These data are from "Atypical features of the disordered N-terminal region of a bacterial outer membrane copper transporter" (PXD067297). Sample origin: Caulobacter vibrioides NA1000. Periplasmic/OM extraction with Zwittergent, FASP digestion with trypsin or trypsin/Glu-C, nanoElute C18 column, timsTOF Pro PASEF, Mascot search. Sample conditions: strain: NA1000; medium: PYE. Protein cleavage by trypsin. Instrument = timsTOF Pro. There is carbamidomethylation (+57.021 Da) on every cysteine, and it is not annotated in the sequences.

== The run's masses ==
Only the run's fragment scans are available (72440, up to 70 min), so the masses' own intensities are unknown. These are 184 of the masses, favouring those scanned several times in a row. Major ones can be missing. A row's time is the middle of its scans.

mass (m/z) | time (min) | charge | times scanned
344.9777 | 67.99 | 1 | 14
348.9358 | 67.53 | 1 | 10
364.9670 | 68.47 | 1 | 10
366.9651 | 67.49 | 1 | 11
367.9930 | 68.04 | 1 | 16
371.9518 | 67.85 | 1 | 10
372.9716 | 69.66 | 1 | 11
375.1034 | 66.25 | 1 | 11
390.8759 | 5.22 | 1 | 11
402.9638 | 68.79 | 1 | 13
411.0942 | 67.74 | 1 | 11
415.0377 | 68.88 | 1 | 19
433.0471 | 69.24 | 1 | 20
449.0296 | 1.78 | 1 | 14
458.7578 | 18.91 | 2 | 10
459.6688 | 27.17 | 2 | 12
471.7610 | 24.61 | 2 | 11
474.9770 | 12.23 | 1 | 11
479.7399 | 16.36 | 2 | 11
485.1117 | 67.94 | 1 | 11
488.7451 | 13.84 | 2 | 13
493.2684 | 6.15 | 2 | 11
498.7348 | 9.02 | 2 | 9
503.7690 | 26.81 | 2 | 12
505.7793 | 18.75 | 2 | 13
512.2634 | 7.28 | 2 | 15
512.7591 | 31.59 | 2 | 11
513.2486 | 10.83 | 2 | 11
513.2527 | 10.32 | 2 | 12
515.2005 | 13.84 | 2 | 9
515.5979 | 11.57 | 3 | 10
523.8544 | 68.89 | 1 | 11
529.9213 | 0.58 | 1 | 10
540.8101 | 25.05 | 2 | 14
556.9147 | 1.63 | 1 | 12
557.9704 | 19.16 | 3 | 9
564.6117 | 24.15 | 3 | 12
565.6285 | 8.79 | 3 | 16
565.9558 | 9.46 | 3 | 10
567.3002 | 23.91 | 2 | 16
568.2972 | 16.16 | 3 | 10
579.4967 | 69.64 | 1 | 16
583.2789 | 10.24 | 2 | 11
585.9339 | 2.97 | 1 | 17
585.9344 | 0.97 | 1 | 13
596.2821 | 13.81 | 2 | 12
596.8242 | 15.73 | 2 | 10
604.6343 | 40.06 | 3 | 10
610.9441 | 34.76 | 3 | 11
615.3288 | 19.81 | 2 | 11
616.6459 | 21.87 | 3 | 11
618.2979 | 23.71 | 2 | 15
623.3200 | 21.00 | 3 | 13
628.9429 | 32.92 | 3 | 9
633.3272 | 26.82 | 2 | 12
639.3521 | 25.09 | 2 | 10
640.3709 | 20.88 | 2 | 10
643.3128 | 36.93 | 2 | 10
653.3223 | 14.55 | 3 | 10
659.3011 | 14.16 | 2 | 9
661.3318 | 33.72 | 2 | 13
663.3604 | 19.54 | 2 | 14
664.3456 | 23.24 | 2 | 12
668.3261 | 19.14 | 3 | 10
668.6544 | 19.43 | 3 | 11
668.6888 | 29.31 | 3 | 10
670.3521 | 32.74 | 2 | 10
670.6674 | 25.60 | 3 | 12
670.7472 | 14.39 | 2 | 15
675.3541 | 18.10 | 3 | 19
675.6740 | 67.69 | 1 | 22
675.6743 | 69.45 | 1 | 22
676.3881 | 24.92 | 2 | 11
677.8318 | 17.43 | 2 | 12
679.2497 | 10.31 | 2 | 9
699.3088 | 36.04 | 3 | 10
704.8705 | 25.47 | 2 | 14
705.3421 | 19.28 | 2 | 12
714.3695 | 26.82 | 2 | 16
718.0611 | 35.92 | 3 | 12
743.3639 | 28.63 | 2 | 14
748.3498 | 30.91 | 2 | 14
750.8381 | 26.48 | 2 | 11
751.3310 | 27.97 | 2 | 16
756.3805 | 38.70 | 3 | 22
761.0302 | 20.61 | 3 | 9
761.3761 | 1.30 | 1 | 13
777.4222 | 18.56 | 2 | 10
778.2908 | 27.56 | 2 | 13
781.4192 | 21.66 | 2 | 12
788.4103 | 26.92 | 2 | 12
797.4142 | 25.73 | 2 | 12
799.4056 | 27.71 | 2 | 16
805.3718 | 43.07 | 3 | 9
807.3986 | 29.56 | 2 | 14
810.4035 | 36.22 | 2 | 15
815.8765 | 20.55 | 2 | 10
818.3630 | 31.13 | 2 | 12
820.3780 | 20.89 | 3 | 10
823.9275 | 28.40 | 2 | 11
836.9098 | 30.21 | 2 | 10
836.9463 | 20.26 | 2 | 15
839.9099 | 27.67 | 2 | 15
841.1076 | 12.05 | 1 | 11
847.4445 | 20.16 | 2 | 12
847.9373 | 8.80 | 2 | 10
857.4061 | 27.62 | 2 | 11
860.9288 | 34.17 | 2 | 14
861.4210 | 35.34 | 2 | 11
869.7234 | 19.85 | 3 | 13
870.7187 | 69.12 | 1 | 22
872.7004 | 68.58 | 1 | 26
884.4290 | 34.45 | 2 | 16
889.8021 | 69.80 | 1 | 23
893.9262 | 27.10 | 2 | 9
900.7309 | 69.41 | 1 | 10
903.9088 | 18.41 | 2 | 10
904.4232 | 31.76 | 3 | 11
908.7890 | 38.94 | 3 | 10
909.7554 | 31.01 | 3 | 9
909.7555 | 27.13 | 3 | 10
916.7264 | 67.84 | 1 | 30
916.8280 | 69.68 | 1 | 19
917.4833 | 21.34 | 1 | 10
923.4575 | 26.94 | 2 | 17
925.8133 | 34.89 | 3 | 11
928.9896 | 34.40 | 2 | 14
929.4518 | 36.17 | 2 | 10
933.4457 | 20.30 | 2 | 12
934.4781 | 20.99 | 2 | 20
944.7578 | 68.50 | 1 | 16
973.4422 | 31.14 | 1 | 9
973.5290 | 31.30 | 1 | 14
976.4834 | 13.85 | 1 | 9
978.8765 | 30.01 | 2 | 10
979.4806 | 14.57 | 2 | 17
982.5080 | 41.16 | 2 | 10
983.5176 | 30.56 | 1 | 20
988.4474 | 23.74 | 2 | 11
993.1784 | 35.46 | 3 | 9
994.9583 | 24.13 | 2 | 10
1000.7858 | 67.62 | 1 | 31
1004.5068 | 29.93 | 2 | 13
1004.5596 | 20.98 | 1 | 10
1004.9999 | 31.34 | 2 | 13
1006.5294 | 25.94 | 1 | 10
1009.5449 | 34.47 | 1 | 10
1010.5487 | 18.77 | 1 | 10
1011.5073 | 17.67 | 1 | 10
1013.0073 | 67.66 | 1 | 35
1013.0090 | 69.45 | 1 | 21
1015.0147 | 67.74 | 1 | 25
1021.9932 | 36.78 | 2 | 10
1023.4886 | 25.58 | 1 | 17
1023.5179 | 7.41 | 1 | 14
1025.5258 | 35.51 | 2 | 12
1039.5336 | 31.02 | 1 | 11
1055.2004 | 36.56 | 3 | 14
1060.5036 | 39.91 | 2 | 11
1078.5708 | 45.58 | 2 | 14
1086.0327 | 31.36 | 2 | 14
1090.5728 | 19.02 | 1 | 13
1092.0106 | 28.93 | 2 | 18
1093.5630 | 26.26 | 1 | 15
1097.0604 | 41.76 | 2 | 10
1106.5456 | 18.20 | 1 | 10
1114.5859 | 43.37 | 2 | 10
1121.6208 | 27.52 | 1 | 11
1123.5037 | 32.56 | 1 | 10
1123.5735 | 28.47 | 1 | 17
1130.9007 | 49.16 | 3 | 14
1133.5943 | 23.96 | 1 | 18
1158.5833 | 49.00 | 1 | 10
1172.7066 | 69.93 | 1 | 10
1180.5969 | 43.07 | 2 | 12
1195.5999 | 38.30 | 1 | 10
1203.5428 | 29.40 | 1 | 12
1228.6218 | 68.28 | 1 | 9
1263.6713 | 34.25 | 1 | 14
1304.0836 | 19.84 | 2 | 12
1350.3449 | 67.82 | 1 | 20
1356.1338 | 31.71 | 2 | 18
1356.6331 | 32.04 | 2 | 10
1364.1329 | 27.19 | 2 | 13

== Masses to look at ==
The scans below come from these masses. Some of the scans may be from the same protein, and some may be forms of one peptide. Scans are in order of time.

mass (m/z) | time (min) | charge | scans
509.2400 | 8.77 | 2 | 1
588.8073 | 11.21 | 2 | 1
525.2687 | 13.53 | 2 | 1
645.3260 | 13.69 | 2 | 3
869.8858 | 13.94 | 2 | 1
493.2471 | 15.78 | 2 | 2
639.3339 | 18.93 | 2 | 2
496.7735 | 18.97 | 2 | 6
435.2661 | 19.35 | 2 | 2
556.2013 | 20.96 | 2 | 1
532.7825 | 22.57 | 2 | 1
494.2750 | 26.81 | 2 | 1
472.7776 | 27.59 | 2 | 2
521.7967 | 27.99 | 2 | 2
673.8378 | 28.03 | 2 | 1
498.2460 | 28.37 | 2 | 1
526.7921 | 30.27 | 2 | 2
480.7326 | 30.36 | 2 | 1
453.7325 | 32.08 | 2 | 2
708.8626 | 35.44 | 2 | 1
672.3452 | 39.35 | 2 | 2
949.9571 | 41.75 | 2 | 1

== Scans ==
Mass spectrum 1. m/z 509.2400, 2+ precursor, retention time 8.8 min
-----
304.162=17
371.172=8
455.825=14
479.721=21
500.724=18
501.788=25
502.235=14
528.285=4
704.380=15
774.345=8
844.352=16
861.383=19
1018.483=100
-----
Matched peaks: 304.16 is y2; 371.17 is b4-17; 500.72 is parent-17(2+); 774.35 is y6; 844.35 is y7-17; 861.38 is y7
Ranked matches:
1. RSGSYYER - 90%
Protein: Uncharacterized protein (CCNA_03119, A0A0H3CBG2)

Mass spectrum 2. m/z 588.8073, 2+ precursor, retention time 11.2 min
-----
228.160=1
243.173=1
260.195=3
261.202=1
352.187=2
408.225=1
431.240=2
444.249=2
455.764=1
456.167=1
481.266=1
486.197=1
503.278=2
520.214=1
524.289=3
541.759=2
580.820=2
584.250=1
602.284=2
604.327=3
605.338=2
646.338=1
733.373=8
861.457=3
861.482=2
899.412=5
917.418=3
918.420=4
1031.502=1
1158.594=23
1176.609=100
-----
Matched peaks: 243.17 is y2-17; 260.20 is y2; 431.24 is y8(2+); 444.25 is b4; 503.28 is y5; 524.29 is y10(2+); 604.33 is y6; 733.37 is y7; 861.46 is y8; 899.41 is b9-18; 917.42 is b9; 1176.61 is parent
Ranked matches:
1. ESVKETGADLK - 99%
Protein: Conserved cell surface protein (CCNA_00282, A0A0H3C471)

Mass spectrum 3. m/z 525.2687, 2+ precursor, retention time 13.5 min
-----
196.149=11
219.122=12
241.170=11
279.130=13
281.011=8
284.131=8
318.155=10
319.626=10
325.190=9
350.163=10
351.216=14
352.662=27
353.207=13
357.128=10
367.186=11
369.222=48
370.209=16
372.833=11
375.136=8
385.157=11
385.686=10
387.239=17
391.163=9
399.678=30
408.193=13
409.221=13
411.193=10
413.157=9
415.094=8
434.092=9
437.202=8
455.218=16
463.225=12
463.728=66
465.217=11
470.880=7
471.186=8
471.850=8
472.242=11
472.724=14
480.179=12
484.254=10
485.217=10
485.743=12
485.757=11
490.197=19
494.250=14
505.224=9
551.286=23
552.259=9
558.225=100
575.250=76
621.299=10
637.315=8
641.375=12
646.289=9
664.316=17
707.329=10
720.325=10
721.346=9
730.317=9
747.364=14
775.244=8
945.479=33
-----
Matched peaks: none
Ranked matches: unassigned

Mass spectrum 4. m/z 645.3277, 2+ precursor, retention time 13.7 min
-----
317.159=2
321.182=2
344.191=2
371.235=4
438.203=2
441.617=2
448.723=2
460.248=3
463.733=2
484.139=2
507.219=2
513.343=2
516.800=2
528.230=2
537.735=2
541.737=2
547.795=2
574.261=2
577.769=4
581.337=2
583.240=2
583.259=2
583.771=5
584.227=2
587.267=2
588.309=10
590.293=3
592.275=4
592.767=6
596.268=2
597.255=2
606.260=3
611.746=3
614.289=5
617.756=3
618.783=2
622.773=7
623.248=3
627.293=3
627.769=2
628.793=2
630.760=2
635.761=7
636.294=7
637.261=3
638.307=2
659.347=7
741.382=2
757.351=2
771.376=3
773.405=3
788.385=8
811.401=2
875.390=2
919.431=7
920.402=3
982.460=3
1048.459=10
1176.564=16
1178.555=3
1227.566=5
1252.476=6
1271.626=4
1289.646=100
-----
Matched peaks: 371.24 is b3; 460.25 is y4; 588.31 is y6; 614.29 is b5-17; 659.35 is y7; 771.38 is y8-17; 788.39 is y8; 919.43 is y9; 1048.46 is y10; 1176.56 is y11; 1289.65 is parent
Ranked matches:
1. IKEMEAGAGEVR - 99%
Protein: Flagellar biosynthesis protein FlhA (flhA, Q03845)

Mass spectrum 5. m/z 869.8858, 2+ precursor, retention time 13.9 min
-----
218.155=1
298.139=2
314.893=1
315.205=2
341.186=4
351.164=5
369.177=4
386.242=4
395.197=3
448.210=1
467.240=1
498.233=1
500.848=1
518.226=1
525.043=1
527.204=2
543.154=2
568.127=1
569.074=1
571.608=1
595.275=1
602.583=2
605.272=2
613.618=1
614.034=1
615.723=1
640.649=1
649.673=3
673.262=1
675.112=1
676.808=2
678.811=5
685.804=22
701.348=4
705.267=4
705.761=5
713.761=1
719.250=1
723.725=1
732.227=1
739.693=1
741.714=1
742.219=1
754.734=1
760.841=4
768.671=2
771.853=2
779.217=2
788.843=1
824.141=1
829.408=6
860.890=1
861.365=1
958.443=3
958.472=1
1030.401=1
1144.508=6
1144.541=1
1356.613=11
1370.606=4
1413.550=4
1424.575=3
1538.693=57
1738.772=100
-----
Matched peaks: 298.14 is b3; 315.21 is y3; 351.16 is b4-18; 369.18 is b4; 386.24 is y4; 448.21 is b5-18; 595.28 is b6; 676.81 is y14-18(2+); 685.80 is y14(2+); 701.35 is y7; 760.84 is y16-18(2+); 829.41 is y9; 860.89 is parent-18(2+); 861.37 is parent-17(2+); 958.44 is y10; 1144.51 is y12; 1370.61 is y14; 1424.58 is b15; 1538.69 is y16; 1738.77 is parent
Ranked matches:
1. EAPAPEGEEGAEGEAPAK - 99%
Protein: Flagellar FliL protein (fliL, B8GXB6)

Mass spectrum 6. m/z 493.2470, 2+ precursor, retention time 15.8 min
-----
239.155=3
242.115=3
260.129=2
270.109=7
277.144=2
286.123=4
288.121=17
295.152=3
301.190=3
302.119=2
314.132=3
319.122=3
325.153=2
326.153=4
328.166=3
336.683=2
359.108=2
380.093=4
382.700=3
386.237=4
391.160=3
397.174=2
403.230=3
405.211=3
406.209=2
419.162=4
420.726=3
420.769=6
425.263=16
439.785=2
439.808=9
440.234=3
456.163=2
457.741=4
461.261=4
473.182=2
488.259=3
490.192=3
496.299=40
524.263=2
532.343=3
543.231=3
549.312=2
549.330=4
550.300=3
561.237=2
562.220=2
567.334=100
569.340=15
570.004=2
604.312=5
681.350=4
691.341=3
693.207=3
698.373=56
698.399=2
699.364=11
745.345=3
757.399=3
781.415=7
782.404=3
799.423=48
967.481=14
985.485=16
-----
Matched peaks: 260.13 is a3; 270.11 is b3-18; 288.12 is b3; 295.15 is y2-17; 419.16 is b4; 425.26 is y3; 490.19 is b5; 496.30 is y4; 543.23 is b6-18; 550.30 is y5-17; 561.24 is b6; 567.33 is y5; 681.35 is y6-17; 698.37 is y6; 781.42 is y7-18; 782.40 is y7-17; 799.42 is y7; 985.49 is parent
Ranked matches:
1. DATMAALHR - 99%
Protein: Phosphonates import ATP-binding protein PhnC (phnC, Q9AB70)

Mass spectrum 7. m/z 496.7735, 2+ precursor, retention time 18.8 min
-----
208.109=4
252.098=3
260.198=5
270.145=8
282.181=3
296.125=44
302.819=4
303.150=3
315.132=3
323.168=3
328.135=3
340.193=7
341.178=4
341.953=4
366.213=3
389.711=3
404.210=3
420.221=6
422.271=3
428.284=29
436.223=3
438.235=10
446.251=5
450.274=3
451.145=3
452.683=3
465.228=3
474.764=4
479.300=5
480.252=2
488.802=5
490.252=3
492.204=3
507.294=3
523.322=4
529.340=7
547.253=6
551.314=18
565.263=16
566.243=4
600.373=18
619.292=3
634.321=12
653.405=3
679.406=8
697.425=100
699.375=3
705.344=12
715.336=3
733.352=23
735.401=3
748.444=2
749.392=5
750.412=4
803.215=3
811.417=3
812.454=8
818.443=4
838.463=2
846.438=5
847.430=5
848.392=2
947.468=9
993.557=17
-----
Matched peaks: none
Ranked matches: no confident match

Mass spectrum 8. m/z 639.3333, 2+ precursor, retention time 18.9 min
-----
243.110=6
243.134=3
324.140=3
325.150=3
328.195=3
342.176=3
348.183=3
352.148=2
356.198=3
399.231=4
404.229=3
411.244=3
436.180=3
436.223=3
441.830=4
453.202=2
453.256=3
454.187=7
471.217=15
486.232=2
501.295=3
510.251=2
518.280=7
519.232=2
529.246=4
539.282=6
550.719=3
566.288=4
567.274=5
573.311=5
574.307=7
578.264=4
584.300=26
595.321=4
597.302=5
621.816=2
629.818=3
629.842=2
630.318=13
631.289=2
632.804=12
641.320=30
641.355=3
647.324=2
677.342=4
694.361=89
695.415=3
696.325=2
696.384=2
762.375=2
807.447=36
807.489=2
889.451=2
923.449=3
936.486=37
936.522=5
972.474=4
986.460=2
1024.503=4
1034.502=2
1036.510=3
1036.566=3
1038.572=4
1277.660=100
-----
Matched peaks: 243.11 is b3; 243.13 is EL internal; 325.15 is b4-17; 342.18 is b4; 404.23 is y7(2+); 411.24 is y3; 453.20 is b5-18; 454.19 is b5-17; 471.22 is b5; 518.28 is y9(2+); 566.29 is b6-18; 567.27 is b6-17; 573.31 is y10-18(2+); 584.30 is b6; 597.30 is y5; 630.32 is parent-18(2+); 677.34 is y6-17; 694.36 is y6; 807.45 is y7; 936.49 is y8; 986.46 is b10-18; 1277.66 is parent
Ranked matches:
1. GGQVELPGEHVR - 99%
Protein: Flagellar biosynthesis protein FlhA (flhA, Q03845)

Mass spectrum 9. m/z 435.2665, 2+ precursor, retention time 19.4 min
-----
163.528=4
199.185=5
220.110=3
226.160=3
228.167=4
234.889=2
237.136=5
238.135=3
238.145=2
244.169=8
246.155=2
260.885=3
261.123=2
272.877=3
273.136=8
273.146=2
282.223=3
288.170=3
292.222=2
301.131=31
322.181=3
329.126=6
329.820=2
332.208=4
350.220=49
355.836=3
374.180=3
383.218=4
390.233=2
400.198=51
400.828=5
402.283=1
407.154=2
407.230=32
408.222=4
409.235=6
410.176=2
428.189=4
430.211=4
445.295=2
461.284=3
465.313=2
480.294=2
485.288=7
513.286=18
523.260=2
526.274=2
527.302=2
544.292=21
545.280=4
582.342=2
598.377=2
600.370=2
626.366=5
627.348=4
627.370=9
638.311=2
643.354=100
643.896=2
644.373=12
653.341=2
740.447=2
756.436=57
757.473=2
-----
Matched peaks: 237.14 is VH internal; 244.17 is y2; 261.12 is YP internal; 273.14 is HY-28 internal; 301.13 is HY internal; 322.18 is y5(2+); 350.22 is LVH internal; 400.20 is VHY internal; 407.23 is y3; 445.30 is b4-18; 526.27 is y4-18; 544.29 is y4; 626.37 is b5; 643.35 is y5; 756.44 is y6
Ranked matches:
1. LLVHYPK - 98%
Protein: Protein translocase subunit SecY (secY, A0A0H3C710)

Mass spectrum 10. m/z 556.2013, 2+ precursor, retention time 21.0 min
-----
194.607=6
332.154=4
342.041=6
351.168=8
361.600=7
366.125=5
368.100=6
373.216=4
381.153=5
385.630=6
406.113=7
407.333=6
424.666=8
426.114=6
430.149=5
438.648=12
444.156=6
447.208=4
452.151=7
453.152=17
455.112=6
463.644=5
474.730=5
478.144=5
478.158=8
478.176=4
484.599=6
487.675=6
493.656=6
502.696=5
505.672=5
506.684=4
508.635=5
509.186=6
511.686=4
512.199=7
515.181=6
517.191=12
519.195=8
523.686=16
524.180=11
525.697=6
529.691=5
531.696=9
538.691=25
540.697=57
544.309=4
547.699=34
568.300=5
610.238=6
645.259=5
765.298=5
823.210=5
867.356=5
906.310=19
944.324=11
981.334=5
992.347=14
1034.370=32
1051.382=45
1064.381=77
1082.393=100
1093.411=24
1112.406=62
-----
Matched peaks: none
Ranked matches: no confident match

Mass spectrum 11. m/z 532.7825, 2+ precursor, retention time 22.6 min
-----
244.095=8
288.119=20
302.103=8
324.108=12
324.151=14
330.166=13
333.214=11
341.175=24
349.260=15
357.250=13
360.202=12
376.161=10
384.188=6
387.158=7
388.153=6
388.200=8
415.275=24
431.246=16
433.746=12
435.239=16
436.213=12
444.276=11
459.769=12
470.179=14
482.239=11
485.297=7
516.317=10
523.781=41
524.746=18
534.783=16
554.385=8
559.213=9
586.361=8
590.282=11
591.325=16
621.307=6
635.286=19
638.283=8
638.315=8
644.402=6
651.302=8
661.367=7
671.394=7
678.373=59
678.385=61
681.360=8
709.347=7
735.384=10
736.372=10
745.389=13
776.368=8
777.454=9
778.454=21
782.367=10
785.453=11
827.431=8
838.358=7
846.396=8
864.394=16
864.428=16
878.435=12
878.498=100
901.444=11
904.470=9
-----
Matched peaks: 288.12 is b3; 330.17 is ETV internal; 357.25 is y3; 431.25 is y8-17(2+); 523.78 is parent-18(2+); 651.30 is b6; 661.37 is y6-17; 678.39 is y6; 777.45 is y7; 878.50 is y8
Ranked matches:
1. GETVYTGPLK - 98%
Protein: ADP-heptose LPS heptosyltransferase (CCNA_01930, A0A0H3C9G5)

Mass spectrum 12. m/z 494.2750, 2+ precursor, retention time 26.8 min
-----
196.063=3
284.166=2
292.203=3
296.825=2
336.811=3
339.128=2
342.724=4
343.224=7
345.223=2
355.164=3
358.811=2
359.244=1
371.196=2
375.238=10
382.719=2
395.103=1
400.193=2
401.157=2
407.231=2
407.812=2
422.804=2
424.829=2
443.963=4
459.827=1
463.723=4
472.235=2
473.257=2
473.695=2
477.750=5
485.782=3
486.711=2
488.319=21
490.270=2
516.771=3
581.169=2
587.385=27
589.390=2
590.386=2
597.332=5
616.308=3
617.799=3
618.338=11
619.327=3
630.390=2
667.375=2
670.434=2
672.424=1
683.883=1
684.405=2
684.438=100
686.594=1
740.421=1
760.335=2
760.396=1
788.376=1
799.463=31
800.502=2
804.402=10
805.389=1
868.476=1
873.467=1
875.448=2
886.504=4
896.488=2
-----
Matched peaks: 342.72 is y6(2+); 375.24 is y3; 488.32 is y4; 587.39 is y5; 684.44 is y6; 799.46 is y7; 868.48 is y8-18; 886.50 is y8
Ranked matches:
1. TSDPVLSIR - 99%
Protein: Phosphonates import ATP-binding protein PhnC (phnC, Q9AB70)

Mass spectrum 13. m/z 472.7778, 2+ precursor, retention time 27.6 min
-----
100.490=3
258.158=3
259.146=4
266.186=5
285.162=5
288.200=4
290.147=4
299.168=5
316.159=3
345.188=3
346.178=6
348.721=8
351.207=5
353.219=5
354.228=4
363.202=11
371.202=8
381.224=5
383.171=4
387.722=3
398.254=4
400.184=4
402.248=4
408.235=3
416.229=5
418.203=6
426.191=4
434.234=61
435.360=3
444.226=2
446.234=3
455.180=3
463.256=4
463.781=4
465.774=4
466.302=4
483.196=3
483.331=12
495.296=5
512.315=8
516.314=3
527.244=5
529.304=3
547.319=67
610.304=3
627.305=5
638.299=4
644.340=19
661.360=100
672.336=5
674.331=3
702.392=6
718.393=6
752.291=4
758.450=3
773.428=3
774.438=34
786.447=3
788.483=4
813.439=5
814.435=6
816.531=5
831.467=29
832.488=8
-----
Matched peaks: 258.16 is y2-18; 266.19 is b3-18; 299.17 is NIA internal; 345.19 is y3-18; 363.20 is y3; 387.72 is y7(2+); 416.23 is y4-18; 434.23 is y4; 529.30 is y5-18; 547.32 is y5; 644.34 is y6-17; 661.36 is y6; 774.44 is y7; 814.44 is y8-17; 831.47 is y8
Ranked matches:
1. LGLNIASTR - 99%
Protein: Flagellar biosynthesis protein FlhA (flhA, Q03845)

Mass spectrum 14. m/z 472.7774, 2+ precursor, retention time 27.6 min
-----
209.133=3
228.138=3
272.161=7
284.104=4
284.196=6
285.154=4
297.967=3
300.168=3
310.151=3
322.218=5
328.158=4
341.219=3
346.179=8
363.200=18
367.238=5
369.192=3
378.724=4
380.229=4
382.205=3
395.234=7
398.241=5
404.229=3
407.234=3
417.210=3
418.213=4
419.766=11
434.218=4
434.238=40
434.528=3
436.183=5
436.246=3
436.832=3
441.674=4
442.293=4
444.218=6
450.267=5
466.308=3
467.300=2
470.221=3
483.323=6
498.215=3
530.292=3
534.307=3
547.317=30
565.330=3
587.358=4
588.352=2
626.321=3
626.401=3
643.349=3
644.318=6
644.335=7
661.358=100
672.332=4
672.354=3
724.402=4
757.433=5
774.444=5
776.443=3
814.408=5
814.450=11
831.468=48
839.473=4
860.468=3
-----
The same precursor as scan 13 and at about the same time. The peaks in common include scan 13's y3, y4, y5, y6, y7 and y8.
Matched peaks: 272.16 is IAS internal; 284.20 is b3; 285.15 is GLN internal; 341.22 is LNI internal; 363.20 is y3; 378.72 is y7-18(2+); 380.23 is b4-18; 398.24 is b4; 407.23 is y8-18(2+); 417.21 is y4-17; 434.24 is y4; 530.29 is y5-17; 547.32 is y5; 565.33 is b6-17; 643.35 is y6-18; 644.34 is y6-17; 661.36 is y6; 757.43 is y7-17; 774.44 is y7; 814.45 is y8-17; 831.47 is y8
Ranked matches:
1. LGLNIASTR - 99%
Protein: Flagellar biosynthesis protein FlhA (flhA, Q03845)

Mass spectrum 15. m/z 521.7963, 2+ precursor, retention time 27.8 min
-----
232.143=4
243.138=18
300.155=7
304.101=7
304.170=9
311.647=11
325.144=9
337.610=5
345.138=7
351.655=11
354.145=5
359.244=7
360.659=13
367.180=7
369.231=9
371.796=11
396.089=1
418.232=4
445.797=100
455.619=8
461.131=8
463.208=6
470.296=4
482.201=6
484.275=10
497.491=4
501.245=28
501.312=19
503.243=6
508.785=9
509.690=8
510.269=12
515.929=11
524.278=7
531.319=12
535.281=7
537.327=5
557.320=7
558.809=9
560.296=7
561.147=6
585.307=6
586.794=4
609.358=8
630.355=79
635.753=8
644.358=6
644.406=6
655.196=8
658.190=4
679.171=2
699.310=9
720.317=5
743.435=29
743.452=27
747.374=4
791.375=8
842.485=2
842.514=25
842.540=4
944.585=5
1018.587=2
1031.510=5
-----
Matched peaks: 300.16 is b3; 359.24 is y3; 501.31 is y5; 524.28 is b5-18; 630.36 is y6; 743.44 is y7; 842.51 is y8
Ranked matches:
1. EAVIEAAALR - 99%
Protein: Cation/multidrug efflux pump, AcrB family (acrB3, A0A0H3C7I8)

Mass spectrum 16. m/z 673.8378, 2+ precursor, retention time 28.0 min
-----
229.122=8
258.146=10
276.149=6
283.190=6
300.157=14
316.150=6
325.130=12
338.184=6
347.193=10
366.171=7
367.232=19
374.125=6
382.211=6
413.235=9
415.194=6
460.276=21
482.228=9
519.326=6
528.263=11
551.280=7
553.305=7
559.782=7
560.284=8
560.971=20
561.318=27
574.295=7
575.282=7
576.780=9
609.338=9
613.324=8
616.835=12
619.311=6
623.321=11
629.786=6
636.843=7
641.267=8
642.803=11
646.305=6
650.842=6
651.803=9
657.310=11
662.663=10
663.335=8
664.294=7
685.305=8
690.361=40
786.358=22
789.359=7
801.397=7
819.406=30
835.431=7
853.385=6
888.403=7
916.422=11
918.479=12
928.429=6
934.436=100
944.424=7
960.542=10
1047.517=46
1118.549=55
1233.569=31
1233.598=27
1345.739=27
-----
Matched peaks: 229.12 is b2; 258.15 is y2-18; 300.16 is b3; 347.19 is y3; 413.24 is b4; 460.28 is y4; 528.26 is b5; 559.78 is y10(2+); 560.28 is y10(2+) M+1; 561.32 is y5; 657.31 is b6; 690.36 is y6; 786.36 is b7; 801.40 is y7-18; 819.41 is y7; 916.42 is y8-18; 934.44 is y8; 1047.52 is y9; 1118.55 is y10; 1233.60 is y11
Ranked matches:
1. IDALDEETLAEK - 99%
Protein: GTPase Obg/CgtA (cgtA, B8GYI7)

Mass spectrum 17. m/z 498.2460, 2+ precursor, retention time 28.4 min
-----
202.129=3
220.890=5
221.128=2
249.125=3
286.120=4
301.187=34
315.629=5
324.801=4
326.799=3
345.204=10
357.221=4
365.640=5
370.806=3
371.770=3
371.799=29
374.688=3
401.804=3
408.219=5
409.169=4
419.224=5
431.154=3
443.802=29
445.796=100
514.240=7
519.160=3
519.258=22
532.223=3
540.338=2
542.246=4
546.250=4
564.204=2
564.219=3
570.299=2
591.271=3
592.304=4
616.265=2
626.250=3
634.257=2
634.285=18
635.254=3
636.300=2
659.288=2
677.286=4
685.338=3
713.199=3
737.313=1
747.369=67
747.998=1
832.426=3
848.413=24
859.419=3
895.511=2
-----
Matched peaks: 221.13 is a2; 249.13 is b2; 301.19 is y3; 519.26 is y5; 634.29 is y6; 747.37 is y7; 848.41 is y8
Ranked matches:
1. FTLDAM[+15.9949]PGK - 60%
2. FTLDSMPGK - 20%
The evidence is split between these peptides.

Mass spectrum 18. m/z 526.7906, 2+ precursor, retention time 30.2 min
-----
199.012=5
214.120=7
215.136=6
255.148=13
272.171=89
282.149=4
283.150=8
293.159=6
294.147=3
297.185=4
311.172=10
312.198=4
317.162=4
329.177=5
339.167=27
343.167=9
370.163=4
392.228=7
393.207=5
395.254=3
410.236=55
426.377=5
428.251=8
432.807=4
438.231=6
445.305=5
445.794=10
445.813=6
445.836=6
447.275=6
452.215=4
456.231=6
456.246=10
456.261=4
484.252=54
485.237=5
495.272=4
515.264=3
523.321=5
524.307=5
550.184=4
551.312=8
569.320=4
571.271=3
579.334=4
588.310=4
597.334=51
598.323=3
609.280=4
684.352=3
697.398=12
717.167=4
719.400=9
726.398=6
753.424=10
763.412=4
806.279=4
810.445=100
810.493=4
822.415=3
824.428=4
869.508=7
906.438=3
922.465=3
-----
Matched peaks: 214.12 is GGV internal; 215.14 is a2; 255.15 is y2-17; 272.17 is y2; 339.17 is b4-18; 428.25 is a5; 438.23 is b5-18; 456.25 is b5; 484.25 is y4; 551.31 is b6-18; 597.33 is y5; 753.42 is y7; 810.45 is y8
Ranked matches:
1. ELGGVIPDPR - 99%
Protein: Membrane-bound lytic murein transglycosylase B (CCNA_03431, A0A0H3CBK3)

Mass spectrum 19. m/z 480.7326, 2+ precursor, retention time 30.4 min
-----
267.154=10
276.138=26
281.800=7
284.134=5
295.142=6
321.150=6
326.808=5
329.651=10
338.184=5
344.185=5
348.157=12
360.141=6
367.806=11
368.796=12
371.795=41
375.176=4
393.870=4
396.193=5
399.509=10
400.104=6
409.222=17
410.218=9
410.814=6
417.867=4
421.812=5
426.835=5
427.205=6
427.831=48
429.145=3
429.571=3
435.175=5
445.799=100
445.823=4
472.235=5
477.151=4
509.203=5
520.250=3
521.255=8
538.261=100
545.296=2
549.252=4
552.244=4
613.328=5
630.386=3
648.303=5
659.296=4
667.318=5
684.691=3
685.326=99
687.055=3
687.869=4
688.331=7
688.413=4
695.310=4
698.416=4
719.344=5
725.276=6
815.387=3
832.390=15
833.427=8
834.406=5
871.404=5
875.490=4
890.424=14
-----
Matched peaks: 276.14 is b3; 321.15 is y2-17; 338.18 is y2; 348.16 is FEA internal; 409.22 is y3; 520.25 is y4-18; 538.26 is y4; 552.24 is b5; 667.32 is y5-18; 685.33 is y5; 815.39 is y6-17; 832.39 is y6; 871.40 is y7-18
Ranked matches:
1. AGFFEAYR - 99%
Protein: Uncharacterized protein (CCNA_00318, A0A0H3C499)

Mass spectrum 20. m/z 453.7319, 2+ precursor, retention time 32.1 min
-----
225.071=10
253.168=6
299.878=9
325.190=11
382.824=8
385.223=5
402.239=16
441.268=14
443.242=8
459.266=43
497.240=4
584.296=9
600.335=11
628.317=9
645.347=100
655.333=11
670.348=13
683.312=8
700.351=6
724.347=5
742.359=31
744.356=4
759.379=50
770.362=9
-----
Matched peaks: 385.22 is y3-17; 402.24 is y3; 459.27 is y4; 628.32 is y5-17; 645.35 is y5; 742.36 is y6-17; 759.38 is y6
Ranked matches:
1. FNWGNLR - 99%
Protein: Phosphatidate cytidylyltransferase (CCNA_01995, A0A0H3C7X9)

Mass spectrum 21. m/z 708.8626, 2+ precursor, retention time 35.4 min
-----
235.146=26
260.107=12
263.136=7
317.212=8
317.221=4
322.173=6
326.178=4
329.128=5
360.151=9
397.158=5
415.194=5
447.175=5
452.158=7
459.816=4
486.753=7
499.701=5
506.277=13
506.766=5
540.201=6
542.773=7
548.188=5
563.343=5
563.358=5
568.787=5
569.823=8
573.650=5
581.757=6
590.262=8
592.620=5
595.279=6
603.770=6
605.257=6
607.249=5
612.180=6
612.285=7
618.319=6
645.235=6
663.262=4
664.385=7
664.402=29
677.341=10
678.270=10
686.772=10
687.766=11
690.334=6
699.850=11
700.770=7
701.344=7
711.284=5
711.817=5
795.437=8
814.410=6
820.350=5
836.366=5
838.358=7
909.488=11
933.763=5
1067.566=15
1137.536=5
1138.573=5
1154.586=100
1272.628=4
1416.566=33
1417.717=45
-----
Matched peaks: 235.15 is a2; 263.14 is b2; 317.22 is y3; 322.17 is a3; 360.15 is SGTN internal; 563.36 is y5; 568.79 is y11-18(2+); 605.26 is b6-17; 618.32 is y12-18(2+); 664.40 is y6; 699.85 is parent-18(2+); 795.44 is y7; 836.37 is b8-18; 909.49 is y8; 1067.57 is y10; 1154.59 is y11
Ranked matches:
1. YVSGTNMTFVGLK - 99%
Protein: Cytochrome c2 (CCNA_03030, A0A0H3CC26)

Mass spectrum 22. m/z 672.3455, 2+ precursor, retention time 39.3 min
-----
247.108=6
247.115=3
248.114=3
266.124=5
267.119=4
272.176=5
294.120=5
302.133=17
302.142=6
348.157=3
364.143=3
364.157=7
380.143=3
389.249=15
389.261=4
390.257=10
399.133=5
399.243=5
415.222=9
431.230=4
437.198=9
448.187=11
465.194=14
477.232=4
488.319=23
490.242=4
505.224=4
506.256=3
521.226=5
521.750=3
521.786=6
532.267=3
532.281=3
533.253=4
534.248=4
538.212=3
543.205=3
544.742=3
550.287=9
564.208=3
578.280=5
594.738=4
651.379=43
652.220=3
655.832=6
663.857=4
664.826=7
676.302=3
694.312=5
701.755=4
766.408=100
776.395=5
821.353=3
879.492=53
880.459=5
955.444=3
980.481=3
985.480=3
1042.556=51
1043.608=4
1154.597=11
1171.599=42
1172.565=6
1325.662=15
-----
Matched peaks: 302.13 is b3; 389.25 is y3; 465.19 is b4; 477.23 is AEYL internal; 488.32 is y4; 521.23 is EYLD internal; 521.79 is y8(2+); 550.29 is a5; 578.28 is b5; 651.38 is y5; 766.41 is y6; 879.49 is y7; 955.44 is b8; 1042.56 is y8; 1171.60 is y9
Ranked matches:
1. TAEYLDYVLTR - 99%
Protein: Protein translocase subunit SecY (secY, A0A0H3C710)

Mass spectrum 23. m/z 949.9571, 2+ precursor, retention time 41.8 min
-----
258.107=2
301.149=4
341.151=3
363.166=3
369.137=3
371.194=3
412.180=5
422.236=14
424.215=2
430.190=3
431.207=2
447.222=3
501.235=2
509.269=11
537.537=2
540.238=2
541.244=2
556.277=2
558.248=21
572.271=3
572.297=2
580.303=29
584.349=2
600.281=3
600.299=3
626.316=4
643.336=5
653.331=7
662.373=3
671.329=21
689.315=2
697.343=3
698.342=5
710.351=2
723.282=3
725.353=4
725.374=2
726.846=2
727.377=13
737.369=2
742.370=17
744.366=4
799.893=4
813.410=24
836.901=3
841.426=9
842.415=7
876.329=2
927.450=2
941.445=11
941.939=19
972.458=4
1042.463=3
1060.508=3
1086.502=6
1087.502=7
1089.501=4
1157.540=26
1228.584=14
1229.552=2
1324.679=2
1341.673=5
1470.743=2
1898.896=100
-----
Matched peaks: 258.11 is EQ internal; 301.15 is b4; 363.17 is SFQ internal; 371.19 is EQL internal; 412.18 is b5-18; 422.24 is y3; 430.19 is b5; 509.27 is y4; 540.24 is b6-18; 558.25 is b6; 580.30 is y5; 643.34 is a7; 653.33 is b7-18; 671.33 is b7; 710.35 is y6-17; 725.35 is b8-17; 726.85 is y13-17(2+); 727.38 is y6; 742.37 is b8; 799.89 is y14(2+); 813.41 is b9; 841.43 is y7; 927.45 is b10; 941.45 is parent-17(2+); 941.94 is parent-17(2+) M+1; 972.46 is y8; 1086.50 is y9; 1087.50 is y9 M+1; 1157.54 is y10; 1228.58 is y11; 1341.67 is y12; 1898.90 is parent
Ranked matches:
1. ASAAEQLAANMNFASFQK - 99%
Protein: Protein translocase subunit SecY (secY, A0A0H3C710)

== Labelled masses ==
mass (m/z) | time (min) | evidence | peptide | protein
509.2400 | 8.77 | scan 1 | RSGSYYER | Uncharacterized protein (A0A0H3CBG2)
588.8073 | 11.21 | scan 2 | ESVKETGADLK | Conserved cell surface protein (A0A0H3C471)
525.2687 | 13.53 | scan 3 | unlabelled | -
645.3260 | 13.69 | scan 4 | IKEMEAGAGEVR | flhA
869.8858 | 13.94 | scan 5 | EAPAPEGEEGAEGEAPAK | fliL
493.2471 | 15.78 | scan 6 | DATMAALHR | phnC
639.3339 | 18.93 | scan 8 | GGQVELPGEHVR | flhA
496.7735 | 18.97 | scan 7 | unlabelled | -
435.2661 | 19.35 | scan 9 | LLVHYPK | secY
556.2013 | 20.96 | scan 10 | unlabelled | -
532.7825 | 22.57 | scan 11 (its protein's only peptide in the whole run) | GETVYTGPLK | ADP-heptose LPS heptosyltransferase (A0A0H3C9G5) (rests on one peptide)
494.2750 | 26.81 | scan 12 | TSDPVLSIR | phnC
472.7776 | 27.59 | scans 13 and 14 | LGLNIASTR | flhA
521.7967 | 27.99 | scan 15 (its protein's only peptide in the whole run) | EAVIEAAALR | acrB3 (rests on one peptide)
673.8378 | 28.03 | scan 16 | IDALDEETLAEK | cgtA
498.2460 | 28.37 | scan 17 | FTLDAM[+15.9949]PGK (uncertain) | -
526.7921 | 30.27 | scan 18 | ELGGVIPDPR | Membrane-bound lytic murein transglycosylase B (A0A0H3CBK3)
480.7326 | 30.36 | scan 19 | AGFFEAYR | Uncharacterized protein (A0A0H3C499)
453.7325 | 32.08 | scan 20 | FNWGNLR | Phosphatidate cytidylyltransferase (A0A0H3C7X9)
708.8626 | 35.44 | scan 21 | YVSGTNMTFVGLK | Cytochrome c2 (A0A0H3CC26)
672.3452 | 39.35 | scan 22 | TAEYLDYVLTR | secY
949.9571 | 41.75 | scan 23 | ASAAEQLAANMNFASFQK | secY

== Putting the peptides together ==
- Scans 4, 8, 13 and 14: 3 peptides of Flagellar biosynthesis protein FlhA (flhA, Q03845). These scans cover residues 91-99, 428-439 and 450-461 of its 700 residues.
- Scans 6 and 12: 2 peptides of Phosphonates import ATP-binding protein PhnC (phnC, Q9AB70). These scans cover residues 2-10 and 132-140 of its 264 residues.
- Scans 9, 22 and 23: 3 peptides of Protein translocase subunit SecY (secY, A0A0H3C710). These scans cover residues 2-19, 247-253 and 368-378 of its 451 residues.